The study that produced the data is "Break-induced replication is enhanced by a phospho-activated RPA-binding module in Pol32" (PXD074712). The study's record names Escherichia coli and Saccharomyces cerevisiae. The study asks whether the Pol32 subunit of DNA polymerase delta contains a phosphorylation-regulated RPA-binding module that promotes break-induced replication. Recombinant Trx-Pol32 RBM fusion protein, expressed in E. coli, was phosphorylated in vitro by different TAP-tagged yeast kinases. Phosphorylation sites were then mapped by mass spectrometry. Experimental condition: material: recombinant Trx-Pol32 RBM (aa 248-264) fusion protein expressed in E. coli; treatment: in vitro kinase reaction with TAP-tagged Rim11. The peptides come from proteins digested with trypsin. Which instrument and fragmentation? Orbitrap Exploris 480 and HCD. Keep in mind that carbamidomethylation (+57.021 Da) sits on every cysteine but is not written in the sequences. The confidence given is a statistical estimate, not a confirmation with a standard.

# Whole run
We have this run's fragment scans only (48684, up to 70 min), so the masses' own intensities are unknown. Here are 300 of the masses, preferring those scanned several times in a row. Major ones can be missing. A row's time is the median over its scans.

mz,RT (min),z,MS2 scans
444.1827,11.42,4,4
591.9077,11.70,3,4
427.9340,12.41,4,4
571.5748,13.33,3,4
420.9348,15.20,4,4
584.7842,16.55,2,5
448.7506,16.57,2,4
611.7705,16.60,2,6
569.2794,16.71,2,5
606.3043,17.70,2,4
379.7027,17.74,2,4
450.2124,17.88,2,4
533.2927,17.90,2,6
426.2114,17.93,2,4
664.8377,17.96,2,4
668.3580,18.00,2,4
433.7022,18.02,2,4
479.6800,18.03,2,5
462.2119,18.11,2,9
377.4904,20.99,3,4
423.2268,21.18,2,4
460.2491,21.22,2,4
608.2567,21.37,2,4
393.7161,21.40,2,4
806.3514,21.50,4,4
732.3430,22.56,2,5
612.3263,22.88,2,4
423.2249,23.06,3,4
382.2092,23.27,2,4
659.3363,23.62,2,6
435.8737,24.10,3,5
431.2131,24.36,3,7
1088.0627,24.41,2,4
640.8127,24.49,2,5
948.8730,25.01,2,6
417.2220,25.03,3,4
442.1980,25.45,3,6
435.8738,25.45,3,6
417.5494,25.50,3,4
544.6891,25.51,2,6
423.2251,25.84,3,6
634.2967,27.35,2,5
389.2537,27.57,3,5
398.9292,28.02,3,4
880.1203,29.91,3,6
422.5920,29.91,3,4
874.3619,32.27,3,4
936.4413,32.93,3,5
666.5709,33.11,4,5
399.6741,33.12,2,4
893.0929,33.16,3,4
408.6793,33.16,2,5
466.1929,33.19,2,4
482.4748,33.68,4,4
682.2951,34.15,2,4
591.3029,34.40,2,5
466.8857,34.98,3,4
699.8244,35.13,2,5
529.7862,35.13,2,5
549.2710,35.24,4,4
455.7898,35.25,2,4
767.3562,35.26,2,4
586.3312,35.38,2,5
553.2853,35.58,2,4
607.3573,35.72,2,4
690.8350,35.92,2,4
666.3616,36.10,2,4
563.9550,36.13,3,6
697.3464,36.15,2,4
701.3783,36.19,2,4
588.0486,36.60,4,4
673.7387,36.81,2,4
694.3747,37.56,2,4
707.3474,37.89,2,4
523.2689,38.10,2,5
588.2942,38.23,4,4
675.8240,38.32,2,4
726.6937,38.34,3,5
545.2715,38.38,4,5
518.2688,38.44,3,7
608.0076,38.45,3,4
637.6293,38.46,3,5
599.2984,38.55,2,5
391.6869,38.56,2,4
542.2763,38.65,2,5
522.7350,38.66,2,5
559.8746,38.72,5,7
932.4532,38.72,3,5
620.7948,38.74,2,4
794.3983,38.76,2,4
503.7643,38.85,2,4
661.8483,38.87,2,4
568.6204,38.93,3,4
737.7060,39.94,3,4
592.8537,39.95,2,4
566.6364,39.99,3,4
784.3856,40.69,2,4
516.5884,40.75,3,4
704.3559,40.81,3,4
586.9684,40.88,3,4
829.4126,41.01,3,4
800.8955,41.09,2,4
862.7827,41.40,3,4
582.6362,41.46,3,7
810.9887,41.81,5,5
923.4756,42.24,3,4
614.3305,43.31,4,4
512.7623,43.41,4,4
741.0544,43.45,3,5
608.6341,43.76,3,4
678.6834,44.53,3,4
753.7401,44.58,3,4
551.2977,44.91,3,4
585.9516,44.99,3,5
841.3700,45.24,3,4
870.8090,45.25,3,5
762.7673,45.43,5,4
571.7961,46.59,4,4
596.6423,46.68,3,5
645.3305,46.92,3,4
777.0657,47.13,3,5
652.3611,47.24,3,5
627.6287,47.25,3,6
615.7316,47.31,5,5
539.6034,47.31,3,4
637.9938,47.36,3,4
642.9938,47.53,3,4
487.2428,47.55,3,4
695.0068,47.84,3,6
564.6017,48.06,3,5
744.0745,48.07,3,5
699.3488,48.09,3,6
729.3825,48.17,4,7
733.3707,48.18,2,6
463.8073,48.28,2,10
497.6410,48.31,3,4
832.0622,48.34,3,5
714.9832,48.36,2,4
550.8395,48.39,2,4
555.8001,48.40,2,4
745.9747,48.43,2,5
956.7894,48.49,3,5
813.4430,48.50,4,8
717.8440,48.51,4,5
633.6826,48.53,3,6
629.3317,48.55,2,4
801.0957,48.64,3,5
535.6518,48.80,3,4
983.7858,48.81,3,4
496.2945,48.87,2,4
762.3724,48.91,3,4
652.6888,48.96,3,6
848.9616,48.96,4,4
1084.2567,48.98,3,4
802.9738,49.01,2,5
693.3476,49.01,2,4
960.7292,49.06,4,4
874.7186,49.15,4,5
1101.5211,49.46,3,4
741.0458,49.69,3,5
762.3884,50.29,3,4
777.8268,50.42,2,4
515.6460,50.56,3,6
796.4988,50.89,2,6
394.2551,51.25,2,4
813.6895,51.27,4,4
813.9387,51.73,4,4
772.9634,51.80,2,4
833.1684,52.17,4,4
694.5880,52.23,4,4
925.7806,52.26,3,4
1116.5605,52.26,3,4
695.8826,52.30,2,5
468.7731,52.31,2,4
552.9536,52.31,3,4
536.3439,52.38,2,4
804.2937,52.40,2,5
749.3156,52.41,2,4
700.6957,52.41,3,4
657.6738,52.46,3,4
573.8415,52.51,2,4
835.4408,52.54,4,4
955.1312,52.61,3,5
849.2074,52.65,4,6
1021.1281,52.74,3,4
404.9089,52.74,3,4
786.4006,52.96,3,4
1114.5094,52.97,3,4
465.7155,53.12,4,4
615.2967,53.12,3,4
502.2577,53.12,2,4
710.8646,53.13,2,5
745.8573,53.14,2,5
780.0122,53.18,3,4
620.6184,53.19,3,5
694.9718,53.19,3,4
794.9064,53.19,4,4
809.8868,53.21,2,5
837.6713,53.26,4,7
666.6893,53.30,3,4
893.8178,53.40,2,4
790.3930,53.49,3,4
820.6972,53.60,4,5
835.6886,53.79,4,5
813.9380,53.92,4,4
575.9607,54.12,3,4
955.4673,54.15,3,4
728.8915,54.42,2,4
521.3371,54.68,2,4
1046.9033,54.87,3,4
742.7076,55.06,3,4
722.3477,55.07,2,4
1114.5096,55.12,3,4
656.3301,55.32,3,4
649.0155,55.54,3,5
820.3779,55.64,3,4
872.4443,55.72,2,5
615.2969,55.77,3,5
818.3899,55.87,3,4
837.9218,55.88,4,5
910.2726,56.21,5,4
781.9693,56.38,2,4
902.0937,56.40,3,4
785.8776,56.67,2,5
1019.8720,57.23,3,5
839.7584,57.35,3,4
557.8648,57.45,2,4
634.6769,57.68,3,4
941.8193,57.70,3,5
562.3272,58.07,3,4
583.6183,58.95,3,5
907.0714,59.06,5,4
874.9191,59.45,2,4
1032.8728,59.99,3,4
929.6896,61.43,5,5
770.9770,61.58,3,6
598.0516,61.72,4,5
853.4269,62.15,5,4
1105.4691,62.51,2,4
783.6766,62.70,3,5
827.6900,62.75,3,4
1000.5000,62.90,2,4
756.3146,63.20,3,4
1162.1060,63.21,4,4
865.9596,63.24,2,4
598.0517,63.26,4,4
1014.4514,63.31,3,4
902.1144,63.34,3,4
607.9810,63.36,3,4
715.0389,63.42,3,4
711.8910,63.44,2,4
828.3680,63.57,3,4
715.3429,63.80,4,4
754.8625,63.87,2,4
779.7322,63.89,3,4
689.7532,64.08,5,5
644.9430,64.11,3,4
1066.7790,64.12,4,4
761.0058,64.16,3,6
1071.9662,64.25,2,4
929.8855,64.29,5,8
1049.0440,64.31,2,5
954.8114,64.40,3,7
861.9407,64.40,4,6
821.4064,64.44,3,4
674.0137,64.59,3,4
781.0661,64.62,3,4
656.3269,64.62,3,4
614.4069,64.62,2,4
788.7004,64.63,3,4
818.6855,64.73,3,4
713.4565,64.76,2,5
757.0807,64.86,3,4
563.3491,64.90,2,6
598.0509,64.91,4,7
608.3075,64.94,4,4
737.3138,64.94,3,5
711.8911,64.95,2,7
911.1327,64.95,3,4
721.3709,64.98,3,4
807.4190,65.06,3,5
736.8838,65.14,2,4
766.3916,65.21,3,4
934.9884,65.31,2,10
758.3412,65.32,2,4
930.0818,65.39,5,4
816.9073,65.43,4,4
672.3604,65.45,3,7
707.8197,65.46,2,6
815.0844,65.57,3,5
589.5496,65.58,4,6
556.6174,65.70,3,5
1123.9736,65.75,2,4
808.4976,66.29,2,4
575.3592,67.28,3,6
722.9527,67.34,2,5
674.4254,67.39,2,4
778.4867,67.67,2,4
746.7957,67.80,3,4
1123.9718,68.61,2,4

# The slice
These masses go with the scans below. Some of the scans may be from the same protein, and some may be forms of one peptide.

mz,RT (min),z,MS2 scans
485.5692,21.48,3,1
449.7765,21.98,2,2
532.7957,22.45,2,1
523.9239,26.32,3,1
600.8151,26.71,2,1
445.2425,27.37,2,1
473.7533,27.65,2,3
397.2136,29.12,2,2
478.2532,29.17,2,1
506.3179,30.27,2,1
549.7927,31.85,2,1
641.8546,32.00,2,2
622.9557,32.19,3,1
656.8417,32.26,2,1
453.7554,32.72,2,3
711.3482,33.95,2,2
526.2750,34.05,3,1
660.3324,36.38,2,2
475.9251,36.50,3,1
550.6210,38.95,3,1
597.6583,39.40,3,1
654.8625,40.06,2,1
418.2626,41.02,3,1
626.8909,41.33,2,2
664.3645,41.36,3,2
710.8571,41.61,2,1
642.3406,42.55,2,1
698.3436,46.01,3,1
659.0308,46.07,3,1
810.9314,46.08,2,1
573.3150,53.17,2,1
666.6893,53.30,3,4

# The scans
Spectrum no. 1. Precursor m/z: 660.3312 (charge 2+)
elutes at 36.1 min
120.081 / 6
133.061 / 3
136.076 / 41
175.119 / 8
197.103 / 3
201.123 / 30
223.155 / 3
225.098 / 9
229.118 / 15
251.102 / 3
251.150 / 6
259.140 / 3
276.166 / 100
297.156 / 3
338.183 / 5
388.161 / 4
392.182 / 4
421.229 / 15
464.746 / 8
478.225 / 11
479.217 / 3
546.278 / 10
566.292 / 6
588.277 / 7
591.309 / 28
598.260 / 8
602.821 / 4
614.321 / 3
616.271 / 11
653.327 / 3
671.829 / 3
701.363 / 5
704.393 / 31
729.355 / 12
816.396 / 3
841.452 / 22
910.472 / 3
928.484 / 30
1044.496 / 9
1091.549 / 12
Putative peptide: DLYSHLLSDTR (prob. 99%)
From: Phosphoenolpyruvate-dependent phosphotransferase system (ptsP, P37177)
Ion assignments: 175.12 -> y1+ | 276.17 -> y2+ | 478.23 -> y4+ | 591.31 -> y5+ | 704.39 -> y6+ | 841.45 -> y7+ | 421.23 -> y7++ | 928.48 -> y8+ | 464.75 -> y8++ | 1091.55 -> y9+ | 546.28 -> y9++ | 602.82 -> y10++ | 229.12 -> b2+ | 392.18 -> b3+ | 479.22 -> b4+ | 616.27 -> b5+ | 729.36 -> b6+ | 1044.50 -> b9+ | 259.14 -> y2-NH3+ | 910.47 -> y8-H2O+ | 598.26 -> b5-H2O+ | 201.12 -> a2+ | 588.28 -> a5+ | 701.36 -> a6+ | 197.10 -> internal SH-CO | 223.16 -> internal HL-CO | 225.10 -> internal SH | 251.10 -> internal YS | 251.15 -> internal HL | 338.18 -> internal SHL | 388.16 -> internal YSH | 136.08 -> imm(Y)

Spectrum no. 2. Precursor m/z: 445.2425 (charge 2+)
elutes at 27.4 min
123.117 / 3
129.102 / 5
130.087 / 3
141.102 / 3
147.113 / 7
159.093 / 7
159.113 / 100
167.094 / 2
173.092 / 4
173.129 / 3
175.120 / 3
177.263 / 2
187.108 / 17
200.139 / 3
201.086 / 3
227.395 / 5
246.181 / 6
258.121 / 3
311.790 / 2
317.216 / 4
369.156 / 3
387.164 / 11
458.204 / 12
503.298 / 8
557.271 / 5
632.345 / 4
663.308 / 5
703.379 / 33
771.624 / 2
Putative peptide: SVAEWAVK (prob. 99%)
From: Phosphoenolpyruvate-dependent phosphotransferase system (ptsP, P37177)
Ion assignments: 147.11 -> y1+ | 246.18 -> y2+ | 317.22 -> y3+ | 503.30 -> y4+ | 632.35 -> y5+ | 703.38 -> y6+ | 187.11 -> b2+ | 129.10 -> y1-H2O+ | 130.09 -> y1-NH3+ | 159.11 -> a2+ | 173.09 -> internal AE-CO | 201.09 -> internal AE | 369.16 -> internal AEW-H2O | 387.16 -> internal AEW | 458.20 -> internal AEWA | 159.09 -> imm(W)

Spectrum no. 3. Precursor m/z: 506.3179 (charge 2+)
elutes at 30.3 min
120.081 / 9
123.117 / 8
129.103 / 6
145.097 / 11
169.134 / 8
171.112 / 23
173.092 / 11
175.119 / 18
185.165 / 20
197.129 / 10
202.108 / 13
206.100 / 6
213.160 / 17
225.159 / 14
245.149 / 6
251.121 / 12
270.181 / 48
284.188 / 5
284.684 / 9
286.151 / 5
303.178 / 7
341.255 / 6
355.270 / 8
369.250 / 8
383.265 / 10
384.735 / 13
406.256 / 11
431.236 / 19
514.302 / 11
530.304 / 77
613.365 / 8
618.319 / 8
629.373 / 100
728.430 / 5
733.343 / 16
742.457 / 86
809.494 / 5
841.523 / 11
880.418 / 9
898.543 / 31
Putative peptide: LGVLVVQQR (prob. 99%)
From: Phosphoenolpyruvate-dependent phosphotransferase system (ptsP, P37177)
Ion assignments: 175.12 -> y1+ | 303.18 -> y2+ | 431.24 -> y3+ | 530.30 -> y4+ | 629.37 -> y5+ | 742.46 -> y6+ | 841.52 -> y7+ | 898.54 -> y8+ | 171.11 -> b2+ | 270.18 -> b3+ | 383.27 -> b4+ | 286.15 -> y2-NH3+ | 355.27 -> a4+ | 185.17 -> internal VL-CO | 213.16 -> internal VL | 369.25 -> internal GVLV

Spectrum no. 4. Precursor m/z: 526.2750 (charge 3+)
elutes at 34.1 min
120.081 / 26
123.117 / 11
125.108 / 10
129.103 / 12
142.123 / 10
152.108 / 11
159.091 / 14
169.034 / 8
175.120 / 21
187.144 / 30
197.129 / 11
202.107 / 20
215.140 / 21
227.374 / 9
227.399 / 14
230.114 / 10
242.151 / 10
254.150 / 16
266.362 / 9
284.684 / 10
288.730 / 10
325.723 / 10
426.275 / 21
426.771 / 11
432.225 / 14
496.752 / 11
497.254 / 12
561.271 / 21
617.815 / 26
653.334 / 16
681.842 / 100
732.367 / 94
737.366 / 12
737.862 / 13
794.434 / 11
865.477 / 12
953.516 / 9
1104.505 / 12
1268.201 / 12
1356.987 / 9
Putative peptide: LTGALEEAANEFRR (prob. 99%)
From: Phosphoenolpyruvate-dependent phosphotransferase system (ptsP, P37177)
Ion assignments: 175.12 -> y1+ | 432.23 -> y7++ | 496.75 -> y8++ | 561.27 -> y9++ | 617.82 -> y10++ | 653.33 -> y11++ | 681.84 -> y12++ | 732.37 -> y13++ | 215.14 -> b2+ | 1104.51 -> y9-NH3+ | 197.13 -> b2-H2O+ | 254.15 -> b3-H2O+ | 187.14 -> a2+ | 230.11 -> internal TGA | 242.15 -> internal GAL | 120.08 -> imm(F) | 497.25 -> y8++ 13C

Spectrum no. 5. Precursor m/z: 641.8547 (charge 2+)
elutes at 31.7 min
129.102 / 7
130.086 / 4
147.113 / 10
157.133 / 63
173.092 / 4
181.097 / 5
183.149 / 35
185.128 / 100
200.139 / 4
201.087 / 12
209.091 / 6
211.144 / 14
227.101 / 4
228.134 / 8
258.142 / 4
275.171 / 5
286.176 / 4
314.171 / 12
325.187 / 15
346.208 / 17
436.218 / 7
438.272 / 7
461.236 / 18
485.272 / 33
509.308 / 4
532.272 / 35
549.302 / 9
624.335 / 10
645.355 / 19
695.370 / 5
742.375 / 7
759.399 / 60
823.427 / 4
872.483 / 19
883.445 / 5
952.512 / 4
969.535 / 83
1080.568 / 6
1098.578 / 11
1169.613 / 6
Putative peptide: LAEPINLADAQK (prob. 99%)
From: Phosphoenolpyruvate-dependent phosphotransferase system (ptsP, P37177)
Ion assignments: 147.11 -> y1+ | 275.17 -> y2+ | 346.21 -> y3+ | 461.24 -> y4+ | 532.27 -> y5+ | 645.36 -> y6+ | 759.40 -> y7+ | 872.48 -> y8+ | 969.54 -> y9+ | 485.27 -> y9++ | 1098.58 -> y10+ | 1169.61 -> y11+ | 185.13 -> b2+ | 314.17 -> b3+ | 129.10 -> y1-H2O+ | 130.09 -> y1-NH3+ | 258.14 -> y2-NH3+ | 742.38 -> y7-NH3+ | 952.51 -> y9-NH3+ | 1080.57 -> y10-H2O+ | 157.13 -> a2+ | 286.18 -> a3+ | 173.09 -> internal AE-CO | 183.15 -> internal PI-CO | 200.14 -> internal IN-CO | 201.09 -> internal AE | 209.09 -> internal EP-H2O | 211.14 -> internal PI | 227.10 -> internal EP | 228.13 -> internal IN | 325.19 -> internal PIN | 438.27 -> internal PINL | 509.31 -> internal PINLA | 624.34 -> internal PINLAD

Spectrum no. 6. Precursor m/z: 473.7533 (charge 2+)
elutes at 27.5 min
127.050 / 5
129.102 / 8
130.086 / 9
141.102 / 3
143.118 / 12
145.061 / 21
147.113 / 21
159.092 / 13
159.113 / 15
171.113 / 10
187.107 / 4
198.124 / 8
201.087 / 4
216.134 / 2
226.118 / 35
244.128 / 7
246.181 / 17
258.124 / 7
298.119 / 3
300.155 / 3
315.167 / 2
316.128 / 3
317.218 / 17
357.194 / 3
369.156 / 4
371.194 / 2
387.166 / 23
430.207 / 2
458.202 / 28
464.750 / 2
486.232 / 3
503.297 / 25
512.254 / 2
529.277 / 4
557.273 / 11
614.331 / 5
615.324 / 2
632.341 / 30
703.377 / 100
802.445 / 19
Against scan 2, this peptide measures about 57.02 Da heavier. Shared peaks include scan 2's y1+, y2+, y3+, y4+, y5+ and y6+. Moved by the same mass: scan 2's b2+ to 244.13 (b3+ here).
Putative peptide: GSVAEWAVK (prob. 99%)
From: Phosphoenolpyruvate-dependent phosphotransferase system (ptsP, P37177)
Ion assignments: 147.11 -> y1+ | 246.18 -> y2+ | 317.22 -> y3+ | 503.30 -> y4+ | 632.34 -> y5+ | 703.38 -> y6+ | 802.45 -> y7+ | 145.06 -> b2+ | 244.13 -> b3+ | 315.17 -> b4+ | 129.10 -> y1-H2O+ | 130.09 -> y1-NH3+ | 614.33 -> y5-H2O+ | 127.05 -> b2-H2O+ | 226.12 -> b3-H2O+ | 216.13 -> a3+ | 464.75 -> prec-H2O++ | 143.12 -> internal VA-CO | 159.11 -> internal SV-CO | 171.11 -> internal VA | 187.11 -> internal SV | 201.09 -> internal AE | 258.12 -> internal WA | 298.12 -> internal EW-H2O | 300.16 -> internal VAE | 316.13 -> internal EW | 357.19 -> internal WAV | 369.16 -> internal AEW-H2O | 387.17 -> internal AEW | 458.20 -> internal AEWA | 486.23 -> internal VAEW | 159.09 -> imm(W)

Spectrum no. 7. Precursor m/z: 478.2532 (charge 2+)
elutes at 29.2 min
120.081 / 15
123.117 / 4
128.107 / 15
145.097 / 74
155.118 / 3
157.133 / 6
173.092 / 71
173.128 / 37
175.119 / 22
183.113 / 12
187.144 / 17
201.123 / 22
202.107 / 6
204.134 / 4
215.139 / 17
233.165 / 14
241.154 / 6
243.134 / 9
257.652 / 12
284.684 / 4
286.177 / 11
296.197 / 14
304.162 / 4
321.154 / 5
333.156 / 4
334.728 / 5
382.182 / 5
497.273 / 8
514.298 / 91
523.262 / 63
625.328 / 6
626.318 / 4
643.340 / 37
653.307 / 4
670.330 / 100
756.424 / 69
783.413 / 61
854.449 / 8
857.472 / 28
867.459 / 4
Putative peptide: TALFGQYR (prob. 99%)
From: Phosphoenolpyruvate-dependent phosphotransferase system (ptsP, P37177)
Ion assignments: 175.12 -> y1+ | 523.26 -> y4+ | 670.33 -> y5+ | 783.41 -> y6+ | 854.45 -> y7+ | 173.09 -> b2+ | 286.18 -> b3+ | 321.15 -> y2-NH3+ | 653.31 -> y5-NH3+ | 145.10 -> a2+ | 333.16 -> internal FGQ | 120.08 -> imm(F)

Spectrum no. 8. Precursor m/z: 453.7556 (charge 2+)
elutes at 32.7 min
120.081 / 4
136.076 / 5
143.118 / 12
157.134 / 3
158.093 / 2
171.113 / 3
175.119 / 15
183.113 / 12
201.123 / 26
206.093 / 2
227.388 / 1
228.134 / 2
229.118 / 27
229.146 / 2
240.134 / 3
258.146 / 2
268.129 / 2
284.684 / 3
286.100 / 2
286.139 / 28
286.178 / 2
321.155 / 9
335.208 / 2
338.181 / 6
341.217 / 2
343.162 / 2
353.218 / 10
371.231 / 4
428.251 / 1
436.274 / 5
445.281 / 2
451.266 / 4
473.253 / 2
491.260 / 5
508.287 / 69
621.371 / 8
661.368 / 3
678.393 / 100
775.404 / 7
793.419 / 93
Putative peptide: IDGIGLYR (prob. 99%)
From: Phosphoenolpyruvate-dependent phosphotransferase system (ptsP, P37177)
Ion assignments: 175.12 -> y1+ | 338.18 -> y2+ | 451.27 -> y3+ | 508.29 -> y4+ | 621.37 -> y5+ | 678.39 -> y6+ | 793.42 -> y7+ | 229.12 -> b2+ | 286.14 -> b3+ | 158.09 -> y1-NH3+ | 321.16 -> y2-NH3+ | 491.26 -> y4-NH3+ | 661.37 -> y6-NH3+ | 775.40 -> y7-H2O+ | 268.13 -> b3-H2O+ | 201.12 -> a2+ | 258.15 -> a3+ | 143.12 -> internal GI-CO | 171.11 -> internal GI | 228.13 -> internal GIG | 341.22 -> internal GIGL | 343.16 -> internal DGIG | 136.08 -> imm(Y)

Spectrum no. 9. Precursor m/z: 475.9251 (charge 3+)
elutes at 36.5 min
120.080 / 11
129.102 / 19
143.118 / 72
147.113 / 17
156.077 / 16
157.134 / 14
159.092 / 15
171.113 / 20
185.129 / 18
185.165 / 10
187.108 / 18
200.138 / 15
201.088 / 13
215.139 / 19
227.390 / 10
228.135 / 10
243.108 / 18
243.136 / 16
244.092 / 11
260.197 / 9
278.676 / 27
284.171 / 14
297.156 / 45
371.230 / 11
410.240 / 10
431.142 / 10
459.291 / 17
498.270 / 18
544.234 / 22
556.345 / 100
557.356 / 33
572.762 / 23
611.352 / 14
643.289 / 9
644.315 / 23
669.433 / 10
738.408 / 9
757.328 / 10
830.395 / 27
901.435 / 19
Putative peptide: LAEDDVNLPAQLK (prob. 99%)
From: Phosphoenolpyruvate-dependent phosphotransferase system (ptsP, P37177)
Ion assignments: 147.11 -> y1+ | 260.20 -> y2+ | 459.29 -> y4+ | 556.35 -> y5+ | 278.68 -> y5++ | 669.43 -> y6+ | 185.13 -> b2+ | 544.23 -> b5+ | 643.29 -> b6+ | 757.33 -> b7+ | 129.10 -> y1-H2O+ | 371.23 -> y3-NH3+ | 157.13 -> a2+ | 297.16 -> internal PAQ | 410.24 -> internal LPAQ | 431.14 -> internal AEDD

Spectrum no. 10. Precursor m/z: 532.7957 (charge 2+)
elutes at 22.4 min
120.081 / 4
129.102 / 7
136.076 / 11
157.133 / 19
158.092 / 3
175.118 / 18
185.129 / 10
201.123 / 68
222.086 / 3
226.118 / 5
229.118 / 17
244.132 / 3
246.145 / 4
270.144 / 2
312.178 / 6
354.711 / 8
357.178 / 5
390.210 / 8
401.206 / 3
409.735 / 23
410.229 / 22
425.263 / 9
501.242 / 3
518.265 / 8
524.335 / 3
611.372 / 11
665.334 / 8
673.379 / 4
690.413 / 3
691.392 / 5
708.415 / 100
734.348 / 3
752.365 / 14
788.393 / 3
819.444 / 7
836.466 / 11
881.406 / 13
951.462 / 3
Putative peptide: DIQPSVLHR (prob. 99%)
From: Phosphoenolpyruvate-dependent phosphotransferase system (ptsP, P37177)
Ion assignments: 175.12 -> y1+ | 312.18 -> y2+ | 425.26 -> y3+ | 524.34 -> y4+ | 611.37 -> y5+ | 708.42 -> y6+ | 354.71 -> y6++ | 836.47 -> y7+ | 229.12 -> b2+ | 357.18 -> b3+ | 158.09 -> y1-NH3+ | 690.41 -> y6-H2O+ | 691.39 -> y6-NH3+ | 819.44 -> y7-NH3+ | 409.74 -> y7-H2O++ | 410.23 -> y7-NH3++ | 201.12 -> a2+ | 226.12 -> internal QP

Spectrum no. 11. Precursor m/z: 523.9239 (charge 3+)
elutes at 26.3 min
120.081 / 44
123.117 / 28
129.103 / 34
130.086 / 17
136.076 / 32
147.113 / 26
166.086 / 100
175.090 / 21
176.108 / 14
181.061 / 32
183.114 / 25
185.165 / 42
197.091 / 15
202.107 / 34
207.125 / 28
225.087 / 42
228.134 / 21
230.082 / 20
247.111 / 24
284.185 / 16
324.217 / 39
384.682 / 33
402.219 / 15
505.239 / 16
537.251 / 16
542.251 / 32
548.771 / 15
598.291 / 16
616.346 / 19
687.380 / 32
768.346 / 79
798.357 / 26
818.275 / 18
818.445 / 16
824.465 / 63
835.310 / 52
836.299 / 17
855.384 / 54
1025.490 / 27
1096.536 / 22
Putative peptide: VM[+15.9949]LNAGLSPEHEEK (prob. 99%)
From: Phosphoenolpyruvate-dependent phosphotransferase system (ptsP, P37177)
Ion assignments: 147.11 -> y1+ | 542.25 -> y4+ | 768.35 -> y6+ | 384.68 -> y6++ | 855.38 -> y7+ | 1025.49 -> y9+ | 1096.54 -> y10+ | 548.77 -> y10++ | 247.11 -> b2+ | 129.10 -> y1-H2O+ | 130.09 -> y1-NH3+ | 183.11 -> b2-CH4SO+

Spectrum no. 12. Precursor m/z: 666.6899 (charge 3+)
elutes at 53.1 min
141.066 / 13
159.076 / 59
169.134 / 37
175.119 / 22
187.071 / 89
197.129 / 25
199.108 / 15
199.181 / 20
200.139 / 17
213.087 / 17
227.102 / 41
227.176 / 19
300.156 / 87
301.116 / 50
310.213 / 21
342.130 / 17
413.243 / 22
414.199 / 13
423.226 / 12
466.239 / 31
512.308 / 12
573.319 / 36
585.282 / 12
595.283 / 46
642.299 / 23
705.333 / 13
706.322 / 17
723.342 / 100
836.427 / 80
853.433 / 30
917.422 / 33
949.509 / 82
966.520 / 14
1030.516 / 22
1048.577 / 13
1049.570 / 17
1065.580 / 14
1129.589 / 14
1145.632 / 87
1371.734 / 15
Putative peptide: GELLVDPEPVLLQEYQR (prob. 99%)
From: Phosphoenolpyruvate-dependent phosphotransferase system (ptsP, P37177)
Ion assignments: 175.12 -> y1+ | 466.24 -> y3+ | 595.28 -> y4+ | 723.34 -> y5+ | 836.43 -> y6+ | 949.51 -> y7+ | 1048.58 -> y8+ | 1145.63 -> y9+ | 573.32 -> y9++ | 1371.73 -> y11+ | 187.07 -> b2+ | 300.16 -> b3+ | 413.24 -> b4+ | 512.31 -> b5+ | 853.43 -> b8+ | 705.33 -> y5-H2O+ | 706.32 -> y5-NH3+ | 159.08 -> a2+ | 169.13 -> internal PV-CO | 197.13 -> internal PV | 199.11 -> internal PE-CO | 199.18 -> internal LL-CO | 213.09 -> internal DP | 227.10 -> internal PE | 227.18 -> internal LL | 310.21 -> internal PVL | 342.13 -> internal DPE | 423.23 -> internal PEPV

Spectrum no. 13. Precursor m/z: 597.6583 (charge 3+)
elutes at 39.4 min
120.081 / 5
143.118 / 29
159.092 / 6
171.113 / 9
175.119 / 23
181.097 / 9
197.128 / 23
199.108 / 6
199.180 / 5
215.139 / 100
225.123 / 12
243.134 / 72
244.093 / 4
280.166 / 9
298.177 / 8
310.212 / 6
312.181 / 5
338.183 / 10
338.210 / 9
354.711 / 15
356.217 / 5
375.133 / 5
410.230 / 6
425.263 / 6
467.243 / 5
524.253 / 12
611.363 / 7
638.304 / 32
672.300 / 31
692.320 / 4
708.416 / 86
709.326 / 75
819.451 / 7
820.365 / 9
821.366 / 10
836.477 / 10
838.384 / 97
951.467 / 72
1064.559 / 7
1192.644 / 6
Relative to scan 10, this peptide measures about 726.38 Da heavier. Shared peaks include scan 10's y1+, y2+, y3+, y5+, y6+, y6++ and y7+.
Putative peptide: GIPTVMGADIQPSVLHR (prob. 99%)
From: Phosphoenolpyruvate-dependent phosphotransferase system (ptsP, P37177)
Ion assignments: 175.12 -> y1+ | 312.18 -> y2+ | 425.26 -> y3+ | 611.36 -> y5+ | 708.42 -> y6+ | 354.71 -> y6++ | 836.48 -> y7+ | 1192.64 -> y11+ | 171.11 -> b2+ | 819.45 -> y7-NH3+ | 410.23 -> y7-NH3++ | 143.12 -> a2+ | 244.09 -> internal GAD | 280.17 -> internal PTV-H2O | 298.18 -> internal PTV | 375.13 -> internal MGAD

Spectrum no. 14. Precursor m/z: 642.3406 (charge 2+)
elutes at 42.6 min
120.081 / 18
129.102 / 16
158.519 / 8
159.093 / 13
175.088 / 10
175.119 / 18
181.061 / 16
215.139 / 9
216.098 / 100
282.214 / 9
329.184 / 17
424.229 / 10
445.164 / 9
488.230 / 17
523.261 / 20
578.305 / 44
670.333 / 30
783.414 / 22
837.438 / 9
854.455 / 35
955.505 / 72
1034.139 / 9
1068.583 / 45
Compared with scan 7, the neutral mass is about 328.17 Da heavier. The peaks in common include that scan's y1+, y4+, y5+, y6+ and y7+.
Putative peptide: SQLTALFGQYR (prob. 99%)
From: Phosphoenolpyruvate-dependent phosphotransferase system (ptsP, P37177)
Ion assignments: 175.12 -> y1+ | 523.26 -> y4+ | 670.33 -> y5+ | 783.41 -> y6+ | 854.46 -> y7+ | 955.51 -> y8+ | 1068.58 -> y9+ | 216.10 -> b2+ | 329.18 -> b3+ | 837.44 -> y7-NH3+ | 215.14 -> internal LT | 120.08 -> imm(F)

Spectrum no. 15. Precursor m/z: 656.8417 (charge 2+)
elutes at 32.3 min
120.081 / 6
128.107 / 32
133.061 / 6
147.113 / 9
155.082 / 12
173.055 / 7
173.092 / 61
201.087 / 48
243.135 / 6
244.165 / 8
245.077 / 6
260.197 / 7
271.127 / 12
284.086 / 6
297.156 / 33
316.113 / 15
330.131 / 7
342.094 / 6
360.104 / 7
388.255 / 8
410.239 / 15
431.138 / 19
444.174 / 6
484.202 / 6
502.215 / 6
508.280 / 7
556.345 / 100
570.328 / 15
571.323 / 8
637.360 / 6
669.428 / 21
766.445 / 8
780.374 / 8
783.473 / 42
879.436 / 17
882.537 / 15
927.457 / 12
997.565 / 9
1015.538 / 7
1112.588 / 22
Compared with scan 9, the neutral mass is about 113.08 Da lighter. Recurring here: that scan's y1+, y2+, y5+ and y6+. Shifted by that mass: scan 9's b5+ to 431.14 (b4+ here).
Putative peptide: AEDDVNLPAQLK (prob. 99%)
From: Phosphoenolpyruvate-dependent phosphotransferase system (ptsP, P37177)
Ion assignments: 147.11 -> y1+ | 260.20 -> y2+ | 388.26 -> y3+ | 556.35 -> y5+ | 669.43 -> y6+ | 783.47 -> y7+ | 882.54 -> y8+ | 997.57 -> y9+ | 1112.59 -> y10+ | 201.09 -> b2+ | 316.11 -> b3+ | 431.14 -> b4+ | 766.45 -> y7-NH3+ | 173.09 -> a2+ | 245.08 -> internal ED | 297.16 -> internal PAQ | 330.13 -> internal DDV | 342.09 -> internal EDD-H2O | 360.10 -> internal EDD | 410.24 -> internal LPAQ | 444.17 -> internal DDVN

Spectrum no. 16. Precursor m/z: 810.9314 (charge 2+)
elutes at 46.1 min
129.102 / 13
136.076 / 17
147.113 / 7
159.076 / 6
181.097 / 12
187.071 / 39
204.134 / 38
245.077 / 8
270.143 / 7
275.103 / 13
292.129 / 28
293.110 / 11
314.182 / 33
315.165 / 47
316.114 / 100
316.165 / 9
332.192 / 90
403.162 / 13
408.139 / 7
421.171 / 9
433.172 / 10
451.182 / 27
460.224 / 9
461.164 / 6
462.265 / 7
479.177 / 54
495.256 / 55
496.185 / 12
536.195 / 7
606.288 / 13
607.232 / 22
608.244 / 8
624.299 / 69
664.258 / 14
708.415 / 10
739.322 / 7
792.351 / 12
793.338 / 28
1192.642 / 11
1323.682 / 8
Putative peptide: PTVMGADIQPSVLHR (prob. 60%)
From: Phosphoenolpyruvate-dependent phosphotransferase system (ptsP, P37177), if the peptide is right
Ion assignments: 708.42 -> y6+ | 1192.64 -> y11+ | 1323.68 -> y12+ | 181.10 -> b2-H2O+

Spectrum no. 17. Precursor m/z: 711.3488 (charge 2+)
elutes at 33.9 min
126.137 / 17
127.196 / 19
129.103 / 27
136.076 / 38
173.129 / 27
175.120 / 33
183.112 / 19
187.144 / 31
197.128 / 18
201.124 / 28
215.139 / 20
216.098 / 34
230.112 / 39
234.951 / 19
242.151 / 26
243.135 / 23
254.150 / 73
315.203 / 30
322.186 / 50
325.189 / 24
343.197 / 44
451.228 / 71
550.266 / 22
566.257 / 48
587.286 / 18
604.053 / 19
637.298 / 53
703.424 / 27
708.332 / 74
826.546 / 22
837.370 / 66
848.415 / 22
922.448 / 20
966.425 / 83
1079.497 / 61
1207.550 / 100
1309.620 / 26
Putative peptide: LTGALEEAAN[+0.9840]EFR (prob. 99%)
From: Phosphoenolpyruvate-dependent phosphotransferase system (ptsP, P37177)
Ion assignments: 175.12 -> y1+ | 322.19 -> y2+ | 451.23 -> y3+ | 566.26 -> y4+ | 637.30 -> y5+ | 708.33 -> y6+ | 837.37 -> y7+ | 966.43 -> y8+ | 1079.50 -> y9+ | 1207.55 -> y11+ | 215.14 -> b2+ | 343.20 -> b4+ | 197.13 -> b2-H2O+ | 254.15 -> b3-H2O+ | 325.19 -> b4-H2O+ | 187.14 -> a2+ | 315.20 -> a4+ | 230.11 -> internal TGA | 242.15 -> internal GAL | 243.14 -> internal LE

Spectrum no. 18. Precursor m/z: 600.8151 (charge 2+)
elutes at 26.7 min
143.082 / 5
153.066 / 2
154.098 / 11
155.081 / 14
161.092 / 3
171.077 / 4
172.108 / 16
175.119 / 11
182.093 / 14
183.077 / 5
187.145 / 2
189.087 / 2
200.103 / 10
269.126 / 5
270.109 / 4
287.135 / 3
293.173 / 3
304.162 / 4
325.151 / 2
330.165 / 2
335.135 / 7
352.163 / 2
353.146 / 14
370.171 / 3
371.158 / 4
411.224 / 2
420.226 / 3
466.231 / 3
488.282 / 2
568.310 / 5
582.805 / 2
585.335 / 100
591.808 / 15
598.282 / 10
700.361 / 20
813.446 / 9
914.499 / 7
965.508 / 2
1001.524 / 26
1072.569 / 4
Putative peptide: QASTLDPALER (prob. 99%)
From: Phosphoenolpyruvate-dependent phosphotransferase system (ptsP, P37177)
Ion assignments: 175.12 -> y1+ | 304.16 -> y2+ | 488.28 -> y4+ | 585.34 -> y5+ | 293.17 -> y5++ | 700.36 -> y6+ | 813.45 -> y7+ | 914.50 -> y8+ | 1001.52 -> y9+ | 1072.57 -> y10+ | 200.10 -> b2+ | 287.14 -> b3+ | 568.31 -> y5-NH3+ | 182.09 -> b2-H2O+ | 183.08 -> b2-NH3+ | 269.13 -> b3-H2O+ | 270.11 -> b3-NH3+ | 370.17 -> b4-H2O+ | 371.16 -> b4-NH3+ | 598.28 -> b6-H2O+ | 172.11 -> a2+ | 591.81 -> prec-H2O++ | 161.09 -> internal ST-CO | 171.08 -> internal ST-H2O | 189.09 -> internal ST | 330.17 -> internal TLD | 411.22 -> internal PALE

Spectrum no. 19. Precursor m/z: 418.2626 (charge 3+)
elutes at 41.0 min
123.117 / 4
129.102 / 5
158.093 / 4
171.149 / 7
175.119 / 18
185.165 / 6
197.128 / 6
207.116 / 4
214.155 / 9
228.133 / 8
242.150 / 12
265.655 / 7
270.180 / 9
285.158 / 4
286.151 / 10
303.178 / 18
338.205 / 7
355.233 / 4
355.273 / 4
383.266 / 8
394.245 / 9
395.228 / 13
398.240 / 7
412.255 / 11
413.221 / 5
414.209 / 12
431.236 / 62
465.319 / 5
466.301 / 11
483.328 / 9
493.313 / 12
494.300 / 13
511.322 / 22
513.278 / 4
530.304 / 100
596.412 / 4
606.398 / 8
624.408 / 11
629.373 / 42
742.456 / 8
Relative to scan 3, this peptide measures about 241.14 Da heavier. The peaks in common include that scan's y1+, y2+, y3+, y4+, y5+ and y6+. Shifted by that mass: that scan's b2+ to 412.26 (b4+ here), b3+ to 511.32 (b5+ here), b4+ to 624.41 (b6+ here).
Putative peptide: QLLGVLVVQQR (prob. 99%)
From: Phosphoenolpyruvate-dependent phosphotransferase system (ptsP, P37177)
Ion assignments: 175.12 -> y1+ | 303.18 -> y2+ | 431.24 -> y3+ | 530.30 -> y4+ | 265.66 -> y4++ | 629.37 -> y5+ | 742.46 -> y6+ | 242.15 -> b2+ | 355.23 -> b3+ | 412.26 -> b4+ | 511.32 -> b5+ | 624.41 -> b6+ | 158.09 -> y1-NH3+ | 286.15 -> y2-NH3+ | 414.21 -> y3-NH3+ | 513.28 -> y4-NH3+ | 338.21 -> b3-NH3+ | 394.25 -> b4-H2O+ | 395.23 -> b4-NH3+ | 493.31 -> b5-H2O+ | 494.30 -> b5-NH3+ | 606.40 -> b6-H2O+ | 214.16 -> a2+ | 483.33 -> a5+ | 596.41 -> a6+ | 228.13 -> internal VQ | 270.18 -> internal LGV | 383.27 -> internal LLGV

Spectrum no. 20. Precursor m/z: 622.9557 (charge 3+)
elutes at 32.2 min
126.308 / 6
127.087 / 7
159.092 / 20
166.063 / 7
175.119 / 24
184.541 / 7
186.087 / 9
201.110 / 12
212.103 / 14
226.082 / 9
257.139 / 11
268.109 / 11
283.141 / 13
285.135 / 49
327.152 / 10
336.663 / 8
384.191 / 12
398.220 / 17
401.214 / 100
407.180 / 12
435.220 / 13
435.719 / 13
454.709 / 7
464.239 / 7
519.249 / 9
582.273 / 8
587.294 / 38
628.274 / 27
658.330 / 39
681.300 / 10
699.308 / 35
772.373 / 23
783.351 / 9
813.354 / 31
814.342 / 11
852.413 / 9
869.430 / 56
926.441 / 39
Putative peptide: FHLDDANQGPNAWPER (prob. 99%)
From: Phosphoenolpyruvate-dependent phosphotransferase system (ptsP, P37177)
Ion assignments: 175.12 -> y1+ | 401.21 -> y3+ | 201.11 -> y3++ | 587.29 -> y4+ | 658.33 -> y5+ | 772.37 -> y6+ | 869.43 -> y7+ | 435.22 -> y7++ | 926.44 -> y8+ | 285.14 -> b2+ | 398.22 -> b3+ | 628.27 -> b5+ | 699.31 -> b6+ | 813.35 -> b7+ | 407.18 -> b7++ | 384.19 -> y3-NH3+ | 519.25 -> y9-NH3++ | 783.35 -> y14-NH3++ | 681.30 -> b6-H2O+ | 257.14 -> a2+ | 186.09 -> internal AN | 212.10 -> internal PN | 283.14 -> internal QGP | 159.09 -> imm(W) | 435.72 -> y7++ 13C

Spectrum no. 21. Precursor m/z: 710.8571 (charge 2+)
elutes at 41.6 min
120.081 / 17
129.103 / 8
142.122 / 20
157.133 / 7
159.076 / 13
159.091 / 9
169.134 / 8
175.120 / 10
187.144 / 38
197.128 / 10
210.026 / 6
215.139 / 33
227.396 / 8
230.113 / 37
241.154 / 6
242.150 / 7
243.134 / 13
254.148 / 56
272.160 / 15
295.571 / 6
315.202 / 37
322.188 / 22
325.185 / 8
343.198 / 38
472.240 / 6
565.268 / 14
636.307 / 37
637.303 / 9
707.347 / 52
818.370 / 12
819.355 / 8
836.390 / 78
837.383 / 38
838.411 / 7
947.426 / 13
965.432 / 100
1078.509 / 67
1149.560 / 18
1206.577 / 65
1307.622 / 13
Relative to scan 17, the neutral mass is about 0.98 Da lighter. Recurring here: that scan's b2+, b4+, y1+ and y2+. Moved by the same mass: that scan's y4+ to 565.27, y5+ to 636.31, y6+ to 707.35, y7+ to 836.39, y8+ to 965.43.
Putative peptide: LTGALEEAANEFR (prob. 99%)
From: Phosphoenolpyruvate-dependent phosphotransferase system (ptsP, P37177)
Ion assignments: 175.12 -> y1+ | 322.19 -> y2+ | 565.27 -> y4+ | 636.31 -> y5+ | 707.35 -> y6+ | 836.39 -> y7+ | 965.43 -> y8+ | 1078.51 -> y9+ | 1149.56 -> y10+ | 1206.58 -> y11+ | 1307.62 -> y12+ | 215.14 -> b2+ | 272.16 -> b3+ | 343.20 -> b4+ | 819.36 -> y7-NH3+ | 947.43 -> y8-H2O+ | 197.13 -> b2-H2O+ | 254.15 -> b3-H2O+ | 325.19 -> b4-H2O+ | 187.14 -> a2+ | 315.20 -> a4+ | 159.08 -> internal TG | 230.11 -> internal TGA | 242.15 -> internal GAL | 243.13 -> internal LE | 120.08 -> imm(F)

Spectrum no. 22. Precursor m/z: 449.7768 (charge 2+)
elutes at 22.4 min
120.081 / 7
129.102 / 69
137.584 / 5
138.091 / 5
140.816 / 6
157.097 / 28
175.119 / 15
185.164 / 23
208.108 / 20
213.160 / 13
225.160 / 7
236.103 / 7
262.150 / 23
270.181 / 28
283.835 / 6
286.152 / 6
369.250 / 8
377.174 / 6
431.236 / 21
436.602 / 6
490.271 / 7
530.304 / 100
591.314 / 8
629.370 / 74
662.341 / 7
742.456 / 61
Against scan 3, the neutral mass is about 113.08 Da lighter. Shared peaks include that scan's y1+, y3+, y4+, y5+ and y6+. Moved by the same mass: that scan's b3+ to 157.10 (b2+ here), b4+ to 270.18 (b3+ here).
Putative peptide: GVLVVQQR (prob. 99%)
From: Phosphoenolpyruvate-dependent phosphotransferase system (ptsP, P37177)
Ion assignments: 175.12 -> y1+ | 431.24 -> y3+ | 530.30 -> y4+ | 629.37 -> y5+ | 742.46 -> y6+ | 157.10 -> b2+ | 270.18 -> b3+ | 369.25 -> b4+ | 286.15 -> y2-NH3+ | 129.10 -> a2+ | 185.16 -> internal VL-CO | 213.16 -> internal VL

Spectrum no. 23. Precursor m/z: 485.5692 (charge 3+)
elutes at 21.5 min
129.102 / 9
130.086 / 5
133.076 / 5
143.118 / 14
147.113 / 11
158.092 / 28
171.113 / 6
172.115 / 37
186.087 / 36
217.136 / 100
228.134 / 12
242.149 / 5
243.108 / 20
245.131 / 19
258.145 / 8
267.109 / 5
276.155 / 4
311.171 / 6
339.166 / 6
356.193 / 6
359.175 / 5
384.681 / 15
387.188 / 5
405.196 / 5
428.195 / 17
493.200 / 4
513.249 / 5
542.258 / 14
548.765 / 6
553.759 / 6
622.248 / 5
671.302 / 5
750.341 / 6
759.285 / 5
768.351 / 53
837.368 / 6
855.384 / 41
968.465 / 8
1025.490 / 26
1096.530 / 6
Against scan 11, this peptide measures about 115.06 Da lighter. The peaks in common include scan 11's y1+, y4+, y6+, y6++, y7+, y9+, y10+ and y10++.
Putative peptide: MLNAGLSPEHEEK (prob. 99%)
From: Phosphoenolpyruvate-dependent phosphotransferase system (ptsP, P37177)
Ion assignments: 147.11 -> y1+ | 276.16 -> y2+ | 405.20 -> y3+ | 542.26 -> y4+ | 671.30 -> y5+ | 768.35 -> y6+ | 384.68 -> y6++ | 855.38 -> y7+ | 428.20 -> y7++ | 968.47 -> y8+ | 1025.49 -> y9+ | 513.25 -> y9++ | 1096.53 -> y10+ | 548.77 -> y10++ | 245.13 -> b2+ | 359.18 -> b3+ | 129.10 -> y1-H2O+ | 130.09 -> y1-NH3+ | 258.15 -> y2-H2O+ | 387.19 -> y3-H2O+ | 750.34 -> y6-H2O+ | 837.37 -> y7-H2O+ | 217.14 -> a2+ | 143.12 -> internal GL-CO | 158.09 -> internal NA-CO | 171.11 -> internal GL | 186.09 -> internal NA | 228.13 -> internal LN | 242.15 -> internal AGL | 243.11 -> internal NAG | 267.11 -> internal EH | 356.19 -> internal LNAG | 493.20 -> internal PEHE | 622.25 -> internal PEHEE

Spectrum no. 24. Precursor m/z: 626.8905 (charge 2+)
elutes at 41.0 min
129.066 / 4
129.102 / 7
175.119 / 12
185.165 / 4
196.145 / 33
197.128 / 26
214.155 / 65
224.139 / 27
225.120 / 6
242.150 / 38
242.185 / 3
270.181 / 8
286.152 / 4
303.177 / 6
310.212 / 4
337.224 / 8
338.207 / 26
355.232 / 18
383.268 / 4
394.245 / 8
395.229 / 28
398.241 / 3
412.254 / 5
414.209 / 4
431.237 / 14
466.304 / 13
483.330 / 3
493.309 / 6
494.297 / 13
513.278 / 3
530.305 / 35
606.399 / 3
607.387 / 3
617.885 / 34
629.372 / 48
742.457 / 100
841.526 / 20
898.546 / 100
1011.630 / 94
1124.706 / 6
Same neutral mass as scan 19, at another charge and at about the same time. Shared peaks include that scan's b3+, b4+, y1+, y2+, y3+, y4+, y5+ and y6+.
Putative peptide: QLLGVLVVQQR (prob. 99%)
From: Phosphoenolpyruvate-dependent phosphotransferase system (ptsP, P37177)
Ion assignments: 175.12 -> y1+ | 303.18 -> y2+ | 431.24 -> y3+ | 530.31 -> y4+ | 629.37 -> y5+ | 742.46 -> y6+ | 841.53 -> y7+ | 898.55 -> y8+ | 1011.63 -> y9+ | 1124.71 -> y10+ | 242.15 -> b2+ | 355.23 -> b3+ | 412.25 -> b4+ | 286.15 -> y2-NH3+ | 414.21 -> y3-NH3+ | 513.28 -> y4-NH3+ | 224.14 -> b2-H2O+ | 225.12 -> b2-NH3+ | 337.22 -> b3-H2O+ | 338.21 -> b3-NH3+ | 394.25 -> b4-H2O+ | 395.23 -> b4-NH3+ | 493.31 -> b5-H2O+ | 494.30 -> b5-NH3+ | 606.40 -> b6-H2O+ | 607.39 -> b6-NH3+ | 214.16 -> a2+ | 617.89 -> prec-H2O++ | 270.18 -> internal LGV | 383.27 -> internal LLGV

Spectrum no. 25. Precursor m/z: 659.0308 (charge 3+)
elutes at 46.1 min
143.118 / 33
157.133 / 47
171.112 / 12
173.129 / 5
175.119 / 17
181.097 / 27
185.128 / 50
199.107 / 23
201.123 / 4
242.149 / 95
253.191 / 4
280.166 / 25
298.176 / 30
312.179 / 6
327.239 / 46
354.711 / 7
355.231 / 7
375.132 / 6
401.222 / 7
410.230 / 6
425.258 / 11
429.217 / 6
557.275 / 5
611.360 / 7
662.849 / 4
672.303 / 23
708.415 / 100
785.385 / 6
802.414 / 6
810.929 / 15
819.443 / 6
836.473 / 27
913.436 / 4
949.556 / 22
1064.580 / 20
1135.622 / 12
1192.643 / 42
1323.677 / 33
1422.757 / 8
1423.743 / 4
Against scan 13, this peptide measures about 184.12 Da heavier. The peaks in common include that scan's y1+, y2+, y3+, y5+, y6+, y6++, y7+ and y11+. Moved by the same mass: that scan's b2+ to 355.23 (b4+ here).
Putative peptide: ALGIPTVMGADIQPSVLHR (prob. 99%)
From: Phosphoenolpyruvate-dependent phosphotransferase system (ptsP, P37177)
Ion assignments: 175.12 -> y1+ | 312.18 -> y2+ | 425.26 -> y3+ | 611.36 -> y5+ | 708.42 -> y6+ | 354.71 -> y6++ | 836.47 -> y7+ | 949.56 -> y8+ | 1064.58 -> y9+ | 1135.62 -> y10+ | 1192.64 -> y11+ | 1323.68 -> y12+ | 1422.76 -> y13+ | 810.93 -> y15++ | 185.13 -> b2+ | 242.15 -> b3+ | 355.23 -> b4+ | 819.44 -> y7-NH3+ | 410.23 -> y7-NH3++ | 802.41 -> y15-NH3++ | 157.13 -> a2+ | 327.24 -> a4+ | 143.12 -> internal LG-CO | 171.11 -> internal LG | 173.13 -> internal TV-CO | 181.10 -> internal PT-H2O | 199.11 -> internal PT | 201.12 -> internal TV | 280.17 -> internal PTV-H2O | 298.18 -> internal PTV | 375.13 -> internal MGAD | 429.22 -> internal PTVM | 557.28 -> internal PTVMGA

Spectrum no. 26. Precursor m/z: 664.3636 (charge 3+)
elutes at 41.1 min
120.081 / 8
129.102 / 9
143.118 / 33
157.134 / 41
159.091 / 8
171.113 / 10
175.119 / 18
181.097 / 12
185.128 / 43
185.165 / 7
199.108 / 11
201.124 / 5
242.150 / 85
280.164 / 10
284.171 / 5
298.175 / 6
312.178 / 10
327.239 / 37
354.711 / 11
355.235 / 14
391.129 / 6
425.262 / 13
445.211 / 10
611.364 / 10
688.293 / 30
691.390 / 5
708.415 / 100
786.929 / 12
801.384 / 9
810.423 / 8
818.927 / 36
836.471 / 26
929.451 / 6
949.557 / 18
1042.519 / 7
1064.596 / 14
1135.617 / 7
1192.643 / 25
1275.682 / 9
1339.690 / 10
Against scan 25, the neutral mass is about 16.00 Da heavier. The peaks in common include scan 25's y3+, y5+, y6+, y6++, y7+, y8+, y10+ and y11+. Shifted by that mass, divided by the ion's charge: that scan's y12+ to 1339.69, y15++ to 818.93.
Putative peptide: ALGIPTVM[+15.9949]GADIQPSVLHR (prob. 99%)
From: Phosphoenolpyruvate-dependent phosphotransferase system (ptsP, P37177)
Ion assignments: 175.12 -> y1+ | 312.18 -> y2+ | 425.26 -> y3+ | 611.36 -> y5+ | 708.42 -> y6+ | 354.71 -> y6++ | 836.47 -> y7+ | 949.56 -> y8+ | 1135.62 -> y10+ | 1192.64 -> y11+ | 1339.69 -> y12+ | 818.93 -> y15++ | 185.13 -> b2+ | 242.15 -> b3+ | 355.24 -> b4+ | 1042.52 -> b11+ | 691.39 -> y6-NH3+ | 1275.68 -> y12-CH4SO+ | 786.93 -> y15-CH4SO++ | 157.13 -> a2+ | 327.24 -> a4+ | 143.12 -> internal LG-CO | 171.11 -> internal LG | 181.10 -> internal PT-H2O | 199.11 -> internal PT | 201.12 -> internal TV | 280.16 -> internal PTV-H2O | 298.18 -> internal PTV | 391.13 -> internal M[+15.9949]GAD | 445.21 -> internal PTVM[+15.9949]

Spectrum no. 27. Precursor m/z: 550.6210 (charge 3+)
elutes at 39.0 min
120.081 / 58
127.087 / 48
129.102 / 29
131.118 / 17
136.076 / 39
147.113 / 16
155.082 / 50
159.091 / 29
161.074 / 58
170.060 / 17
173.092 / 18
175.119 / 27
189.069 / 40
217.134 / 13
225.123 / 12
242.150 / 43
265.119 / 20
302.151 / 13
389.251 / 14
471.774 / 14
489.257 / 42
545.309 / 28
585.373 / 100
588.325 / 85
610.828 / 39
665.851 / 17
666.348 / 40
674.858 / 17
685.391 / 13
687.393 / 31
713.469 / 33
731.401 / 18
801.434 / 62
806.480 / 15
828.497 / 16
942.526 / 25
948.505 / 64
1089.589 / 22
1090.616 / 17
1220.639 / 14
Putative peptide: GMLQMFNDKPVTLR (prob. 99%)
From: Phosphoenolpyruvate-dependent phosphotransferase system (ptsP, P37177)
Ion assignments: 175.12 -> y1+ | 389.25 -> y3+ | 585.37 -> y5+ | 713.47 -> y6+ | 828.50 -> y7+ | 471.77 -> y8++ | 545.31 -> y9++ | 1220.64 -> y10+ | 610.83 -> y10++ | 674.86 -> y11++ | 731.40 -> y12++ | 189.07 -> b2+ | 302.15 -> b3+ | 665.85 -> y11-H2O++ | 666.35 -> y11-NH3++ | 161.07 -> a2+ | 242.15 -> internal LQ | 120.08 -> imm(F)

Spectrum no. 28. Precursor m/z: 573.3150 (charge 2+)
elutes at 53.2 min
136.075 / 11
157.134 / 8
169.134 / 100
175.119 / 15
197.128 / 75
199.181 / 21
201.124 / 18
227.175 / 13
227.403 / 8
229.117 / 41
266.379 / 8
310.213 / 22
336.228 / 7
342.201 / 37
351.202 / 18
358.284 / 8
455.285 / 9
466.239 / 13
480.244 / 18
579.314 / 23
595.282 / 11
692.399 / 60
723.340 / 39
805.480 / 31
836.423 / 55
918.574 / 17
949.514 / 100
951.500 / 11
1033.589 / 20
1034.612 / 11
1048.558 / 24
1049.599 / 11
Relative to scan 12, the neutral mass is about 852.43 Da lighter. The peaks in common include that scan's y1+, y3+, y4+, y5+, y6+ and y7+.
Putative peptide: PVLLQEYQR (prob. 90%)
From: Phosphoenolpyruvate-dependent phosphotransferase system (ptsP, P37177)
Ion assignments: 175.12 -> y1+ | 466.24 -> y3+ | 595.28 -> y4+ | 723.34 -> y5+ | 836.42 -> y6+ | 949.51 -> y7+ | 197.13 -> b2+ | 310.21 -> b3+ | 169.13 -> a2+ | 199.18 -> internal LL-CO | 227.18 -> internal LL | 136.08 -> imm(Y)

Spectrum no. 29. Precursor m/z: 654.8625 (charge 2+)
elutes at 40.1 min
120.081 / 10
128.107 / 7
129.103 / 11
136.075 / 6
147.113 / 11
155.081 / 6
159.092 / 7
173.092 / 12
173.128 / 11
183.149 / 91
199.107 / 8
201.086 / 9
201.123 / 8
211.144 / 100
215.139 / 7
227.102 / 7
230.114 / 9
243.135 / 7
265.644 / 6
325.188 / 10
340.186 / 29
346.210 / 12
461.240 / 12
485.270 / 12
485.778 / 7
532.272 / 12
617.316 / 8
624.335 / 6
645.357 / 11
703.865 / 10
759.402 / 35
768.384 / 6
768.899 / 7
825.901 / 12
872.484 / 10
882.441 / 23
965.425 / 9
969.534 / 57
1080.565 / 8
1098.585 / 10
Against scan 5, this peptide measures about 26.02 Da heavier. Shared peaks include that scan's y4+, y5+, y6+, y7+, y8+, y9+, y9++ and y10+. Shifted by that mass: scan 5's b2+ to 211.14, b3+ to 340.19.
Putative peptide: [+26.0157]-LAEPINLADAQK (prob. 80%)
From: Phosphoenolpyruvate-dependent phosphotransferase system (ptsP, P37177), if the peptide is right
Ion assignments: 147.11 -> y1+ | 346.21 -> y3+ | 461.24 -> y4+ | 532.27 -> y5+ | 645.36 -> y6+ | 759.40 -> y7+ | 872.48 -> y8+ | 969.53 -> y9+ | 485.27 -> y9++ | 1098.59 -> y10+ | 211.14 -> b2+ | 340.19 -> b3+ | 129.10 -> y1-H2O+ | 1080.57 -> y10-H2O+ | 183.15 -> a2+ | 173.09 -> internal AE-CO | 199.11 -> internal EP-CO | 201.09 -> internal AE | 227.10 -> internal EP | 325.19 -> internal PIN | 624.34 -> internal PINLAD

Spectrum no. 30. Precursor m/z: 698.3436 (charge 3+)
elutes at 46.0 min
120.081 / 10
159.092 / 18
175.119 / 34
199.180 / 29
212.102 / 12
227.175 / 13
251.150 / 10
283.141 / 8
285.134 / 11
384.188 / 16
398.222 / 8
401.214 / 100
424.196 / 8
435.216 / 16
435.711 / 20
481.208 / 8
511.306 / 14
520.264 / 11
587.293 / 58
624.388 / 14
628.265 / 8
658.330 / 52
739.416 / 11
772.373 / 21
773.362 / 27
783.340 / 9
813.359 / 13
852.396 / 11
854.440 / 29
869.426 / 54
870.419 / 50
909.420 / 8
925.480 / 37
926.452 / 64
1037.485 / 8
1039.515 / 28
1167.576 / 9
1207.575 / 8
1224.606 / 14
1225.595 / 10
Compared with scan 20, this peptide measures about 226.16 Da heavier. Recurring here: that scan's y1+, y3+, y4+, y5+, y6+, y7+, y7++ and y8+. Shifted by that mass: that scan's b2+ to 511.31 (b4+ here), b3+ to 624.39 (b5+ here), b5+ to 854.44 (b7+ here), b6+ to 925.48 (b8+ here), b7+ to 1039.52 (b9+ here).
Putative peptide: LLFHLDDANQGPNAWPER (prob. 99%)
From: Phosphoenolpyruvate-dependent phosphotransferase system (ptsP, P37177)
Ion assignments: 175.12 -> y1+ | 401.21 -> y3+ | 587.29 -> y4+ | 658.33 -> y5+ | 772.37 -> y6+ | 869.43 -> y7+ | 435.22 -> y7++ | 926.45 -> y8+ | 227.18 -> b2+ | 511.31 -> b4+ | 624.39 -> b5+ | 739.42 -> b6+ | 854.44 -> b7+ | 925.48 -> b8+ | 1039.52 -> b9+ | 520.26 -> b9++ | 1167.58 -> b10+ | 1224.61 -> b11+ | 384.19 -> y3-NH3+ | 852.40 -> y7-NH3+ | 909.42 -> y8-NH3+ | 1037.49 -> y9-NH3+ | 1207.58 -> b11-NH3+ | 199.18 -> a2+ | 212.10 -> internal PN | 251.15 -> internal HL | 283.14 -> internal QGP | 285.13 -> internal FH | 398.22 -> internal LFH | 120.08 -> imm(F) | 159.09 -> imm(W)

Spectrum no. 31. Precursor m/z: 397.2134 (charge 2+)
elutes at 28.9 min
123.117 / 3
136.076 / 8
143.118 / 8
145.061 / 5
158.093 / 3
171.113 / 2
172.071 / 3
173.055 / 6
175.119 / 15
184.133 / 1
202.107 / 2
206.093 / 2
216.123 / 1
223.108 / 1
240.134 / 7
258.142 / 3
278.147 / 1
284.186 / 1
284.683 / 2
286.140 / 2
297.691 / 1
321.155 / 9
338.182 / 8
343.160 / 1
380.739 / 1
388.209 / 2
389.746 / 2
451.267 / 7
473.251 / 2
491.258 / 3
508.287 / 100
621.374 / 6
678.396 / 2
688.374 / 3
Compared with scan 8, this peptide measures about 113.08 Da lighter. The peaks in common include scan 8's y1+, y2+, y3+, y4+, y5+ and y6+. Shifted by that mass: that scan's b3+ to 173.06 (b2+ here).
Putative peptide: DGIGLYR (prob. 99%)
From: Phosphoenolpyruvate-dependent phosphotransferase system (ptsP, P37177)
Ion assignments: 175.12 -> y1+ | 338.18 -> y2+ | 451.27 -> y3+ | 508.29 -> y4+ | 621.37 -> y5+ | 678.40 -> y6+ | 173.06 -> b2+ | 286.14 -> b3+ | 343.16 -> b4+ | 158.09 -> y1-NH3+ | 321.16 -> y2-NH3+ | 491.26 -> y4-NH3+ | 145.06 -> a2+ | 258.14 -> a3+ | 388.21 -> prec-H2O++ | 143.12 -> internal GI-CO | 171.11 -> internal GI | 136.08 -> imm(Y)

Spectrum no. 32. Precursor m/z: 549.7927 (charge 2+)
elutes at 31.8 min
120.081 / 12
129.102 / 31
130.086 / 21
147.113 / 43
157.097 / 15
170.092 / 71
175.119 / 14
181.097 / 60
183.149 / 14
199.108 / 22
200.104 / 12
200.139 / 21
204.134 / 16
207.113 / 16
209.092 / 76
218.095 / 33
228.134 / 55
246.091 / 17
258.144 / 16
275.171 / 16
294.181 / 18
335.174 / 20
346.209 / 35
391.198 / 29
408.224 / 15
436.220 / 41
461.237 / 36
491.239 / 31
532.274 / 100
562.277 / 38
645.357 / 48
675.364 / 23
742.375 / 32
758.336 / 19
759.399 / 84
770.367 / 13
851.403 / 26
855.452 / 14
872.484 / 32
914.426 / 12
Against scan 5, this peptide measures about 184.12 Da lighter. Shared peaks include that scan's y1+, y2+, y3+, y4+, y5+, y6+, y7+ and y8+.
Putative peptide: EPINLADAQK (prob. 99%)
From: Phosphoenolpyruvate-dependent phosphotransferase system (ptsP, P37177)
Ion assignments: 147.11 -> y1+ | 275.17 -> y2+ | 346.21 -> y3+ | 461.24 -> y4+ | 532.27 -> y5+ | 645.36 -> y6+ | 759.40 -> y7+ | 872.48 -> y8+ | 129.10 -> y1-H2O+ | 130.09 -> y1-NH3+ | 258.14 -> y2-NH3+ | 742.38 -> y7-NH3+ | 855.45 -> y8-NH3+ | 209.09 -> b2-H2O+ | 436.22 -> b4-H2O+ | 199.11 -> a2+ | 200.10 -> internal AQ | 200.14 -> internal IN-CO | 228.13 -> internal IN

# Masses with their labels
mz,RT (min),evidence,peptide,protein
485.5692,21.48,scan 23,MLNAGLSPEHEEK,ptsP
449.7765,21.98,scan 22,GVLVVQQR,ptsP
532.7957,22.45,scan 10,DIQPSVLHR,ptsP
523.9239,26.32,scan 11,VM[+15.9949]LNAGLSPEHEEK,ptsP
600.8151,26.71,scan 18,QASTLDPALER,ptsP
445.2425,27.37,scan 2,SVAEWAVK,ptsP
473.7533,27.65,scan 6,GSVAEWAVK,ptsP
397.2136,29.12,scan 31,DGIGLYR,ptsP
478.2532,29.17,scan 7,TALFGQYR,ptsP
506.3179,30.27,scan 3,LGVLVVQQR,ptsP
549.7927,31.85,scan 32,EPINLADAQK,ptsP
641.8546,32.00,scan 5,LAEPINLADAQK,ptsP
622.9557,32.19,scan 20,FHLDDANQGPNAWPER,ptsP
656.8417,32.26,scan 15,AEDDVNLPAQLK,ptsP
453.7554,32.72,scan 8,IDGIGLYR,ptsP
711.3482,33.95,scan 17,LTGALEEAAN[+0.9840]EFR,ptsP
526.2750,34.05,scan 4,LTGALEEAANEFRR,ptsP
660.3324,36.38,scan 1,DLYSHLLSDTR,ptsP
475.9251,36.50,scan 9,LAEDDVNLPAQLK,ptsP
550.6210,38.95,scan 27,GMLQMFNDKPVTLR,ptsP
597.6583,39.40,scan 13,GIPTVMGADIQPSVLHR,ptsP
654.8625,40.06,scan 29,[+26.0157]-LAEPINLADAQK (uncertain),"ptsP, if the peptide is right"
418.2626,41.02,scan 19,QLLGVLVVQQR,ptsP
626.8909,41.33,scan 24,QLLGVLVVQQR,ptsP
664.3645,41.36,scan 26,ALGIPTVM[+15.9949]GADIQPSVLHR,ptsP
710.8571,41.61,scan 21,LTGALEEAANEFR,ptsP
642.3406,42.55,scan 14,SQLTALFGQYR,ptsP
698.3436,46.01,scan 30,LLFHLDDANQGPNAWPER,ptsP
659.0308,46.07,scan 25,ALGIPTVMGADIQPSVLHR,ptsP
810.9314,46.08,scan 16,PTVMGADIQPSVLHR (uncertain),"ptsP, if the peptide is right"
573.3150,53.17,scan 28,PVLLQEYQR,ptsP
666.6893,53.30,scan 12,GELLVDPEPVLLQEYQR,ptsP

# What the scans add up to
- Scans 1, 2, 3, 4, 5, 6, 7, 8, 9, 10, 11, 12, 13, 14, 15, 17, 18, 19, 20, 21, 22, 23, 24, 25, 26, 27, 28, 30, 31 and 32: 27 peptides of Phosphoenolpyruvate-dependent phosphotransferase system (ptsP, P37177). These scans cover residues 81-92, 120-130, 157-167, 199-209, 212-225, 243-253, 265-273, 305-322, 363-381, 391-407, 418-430, 437-450, 455-462 and 485-498 of its 748 residues. Scans 16 and 29 may belong here too.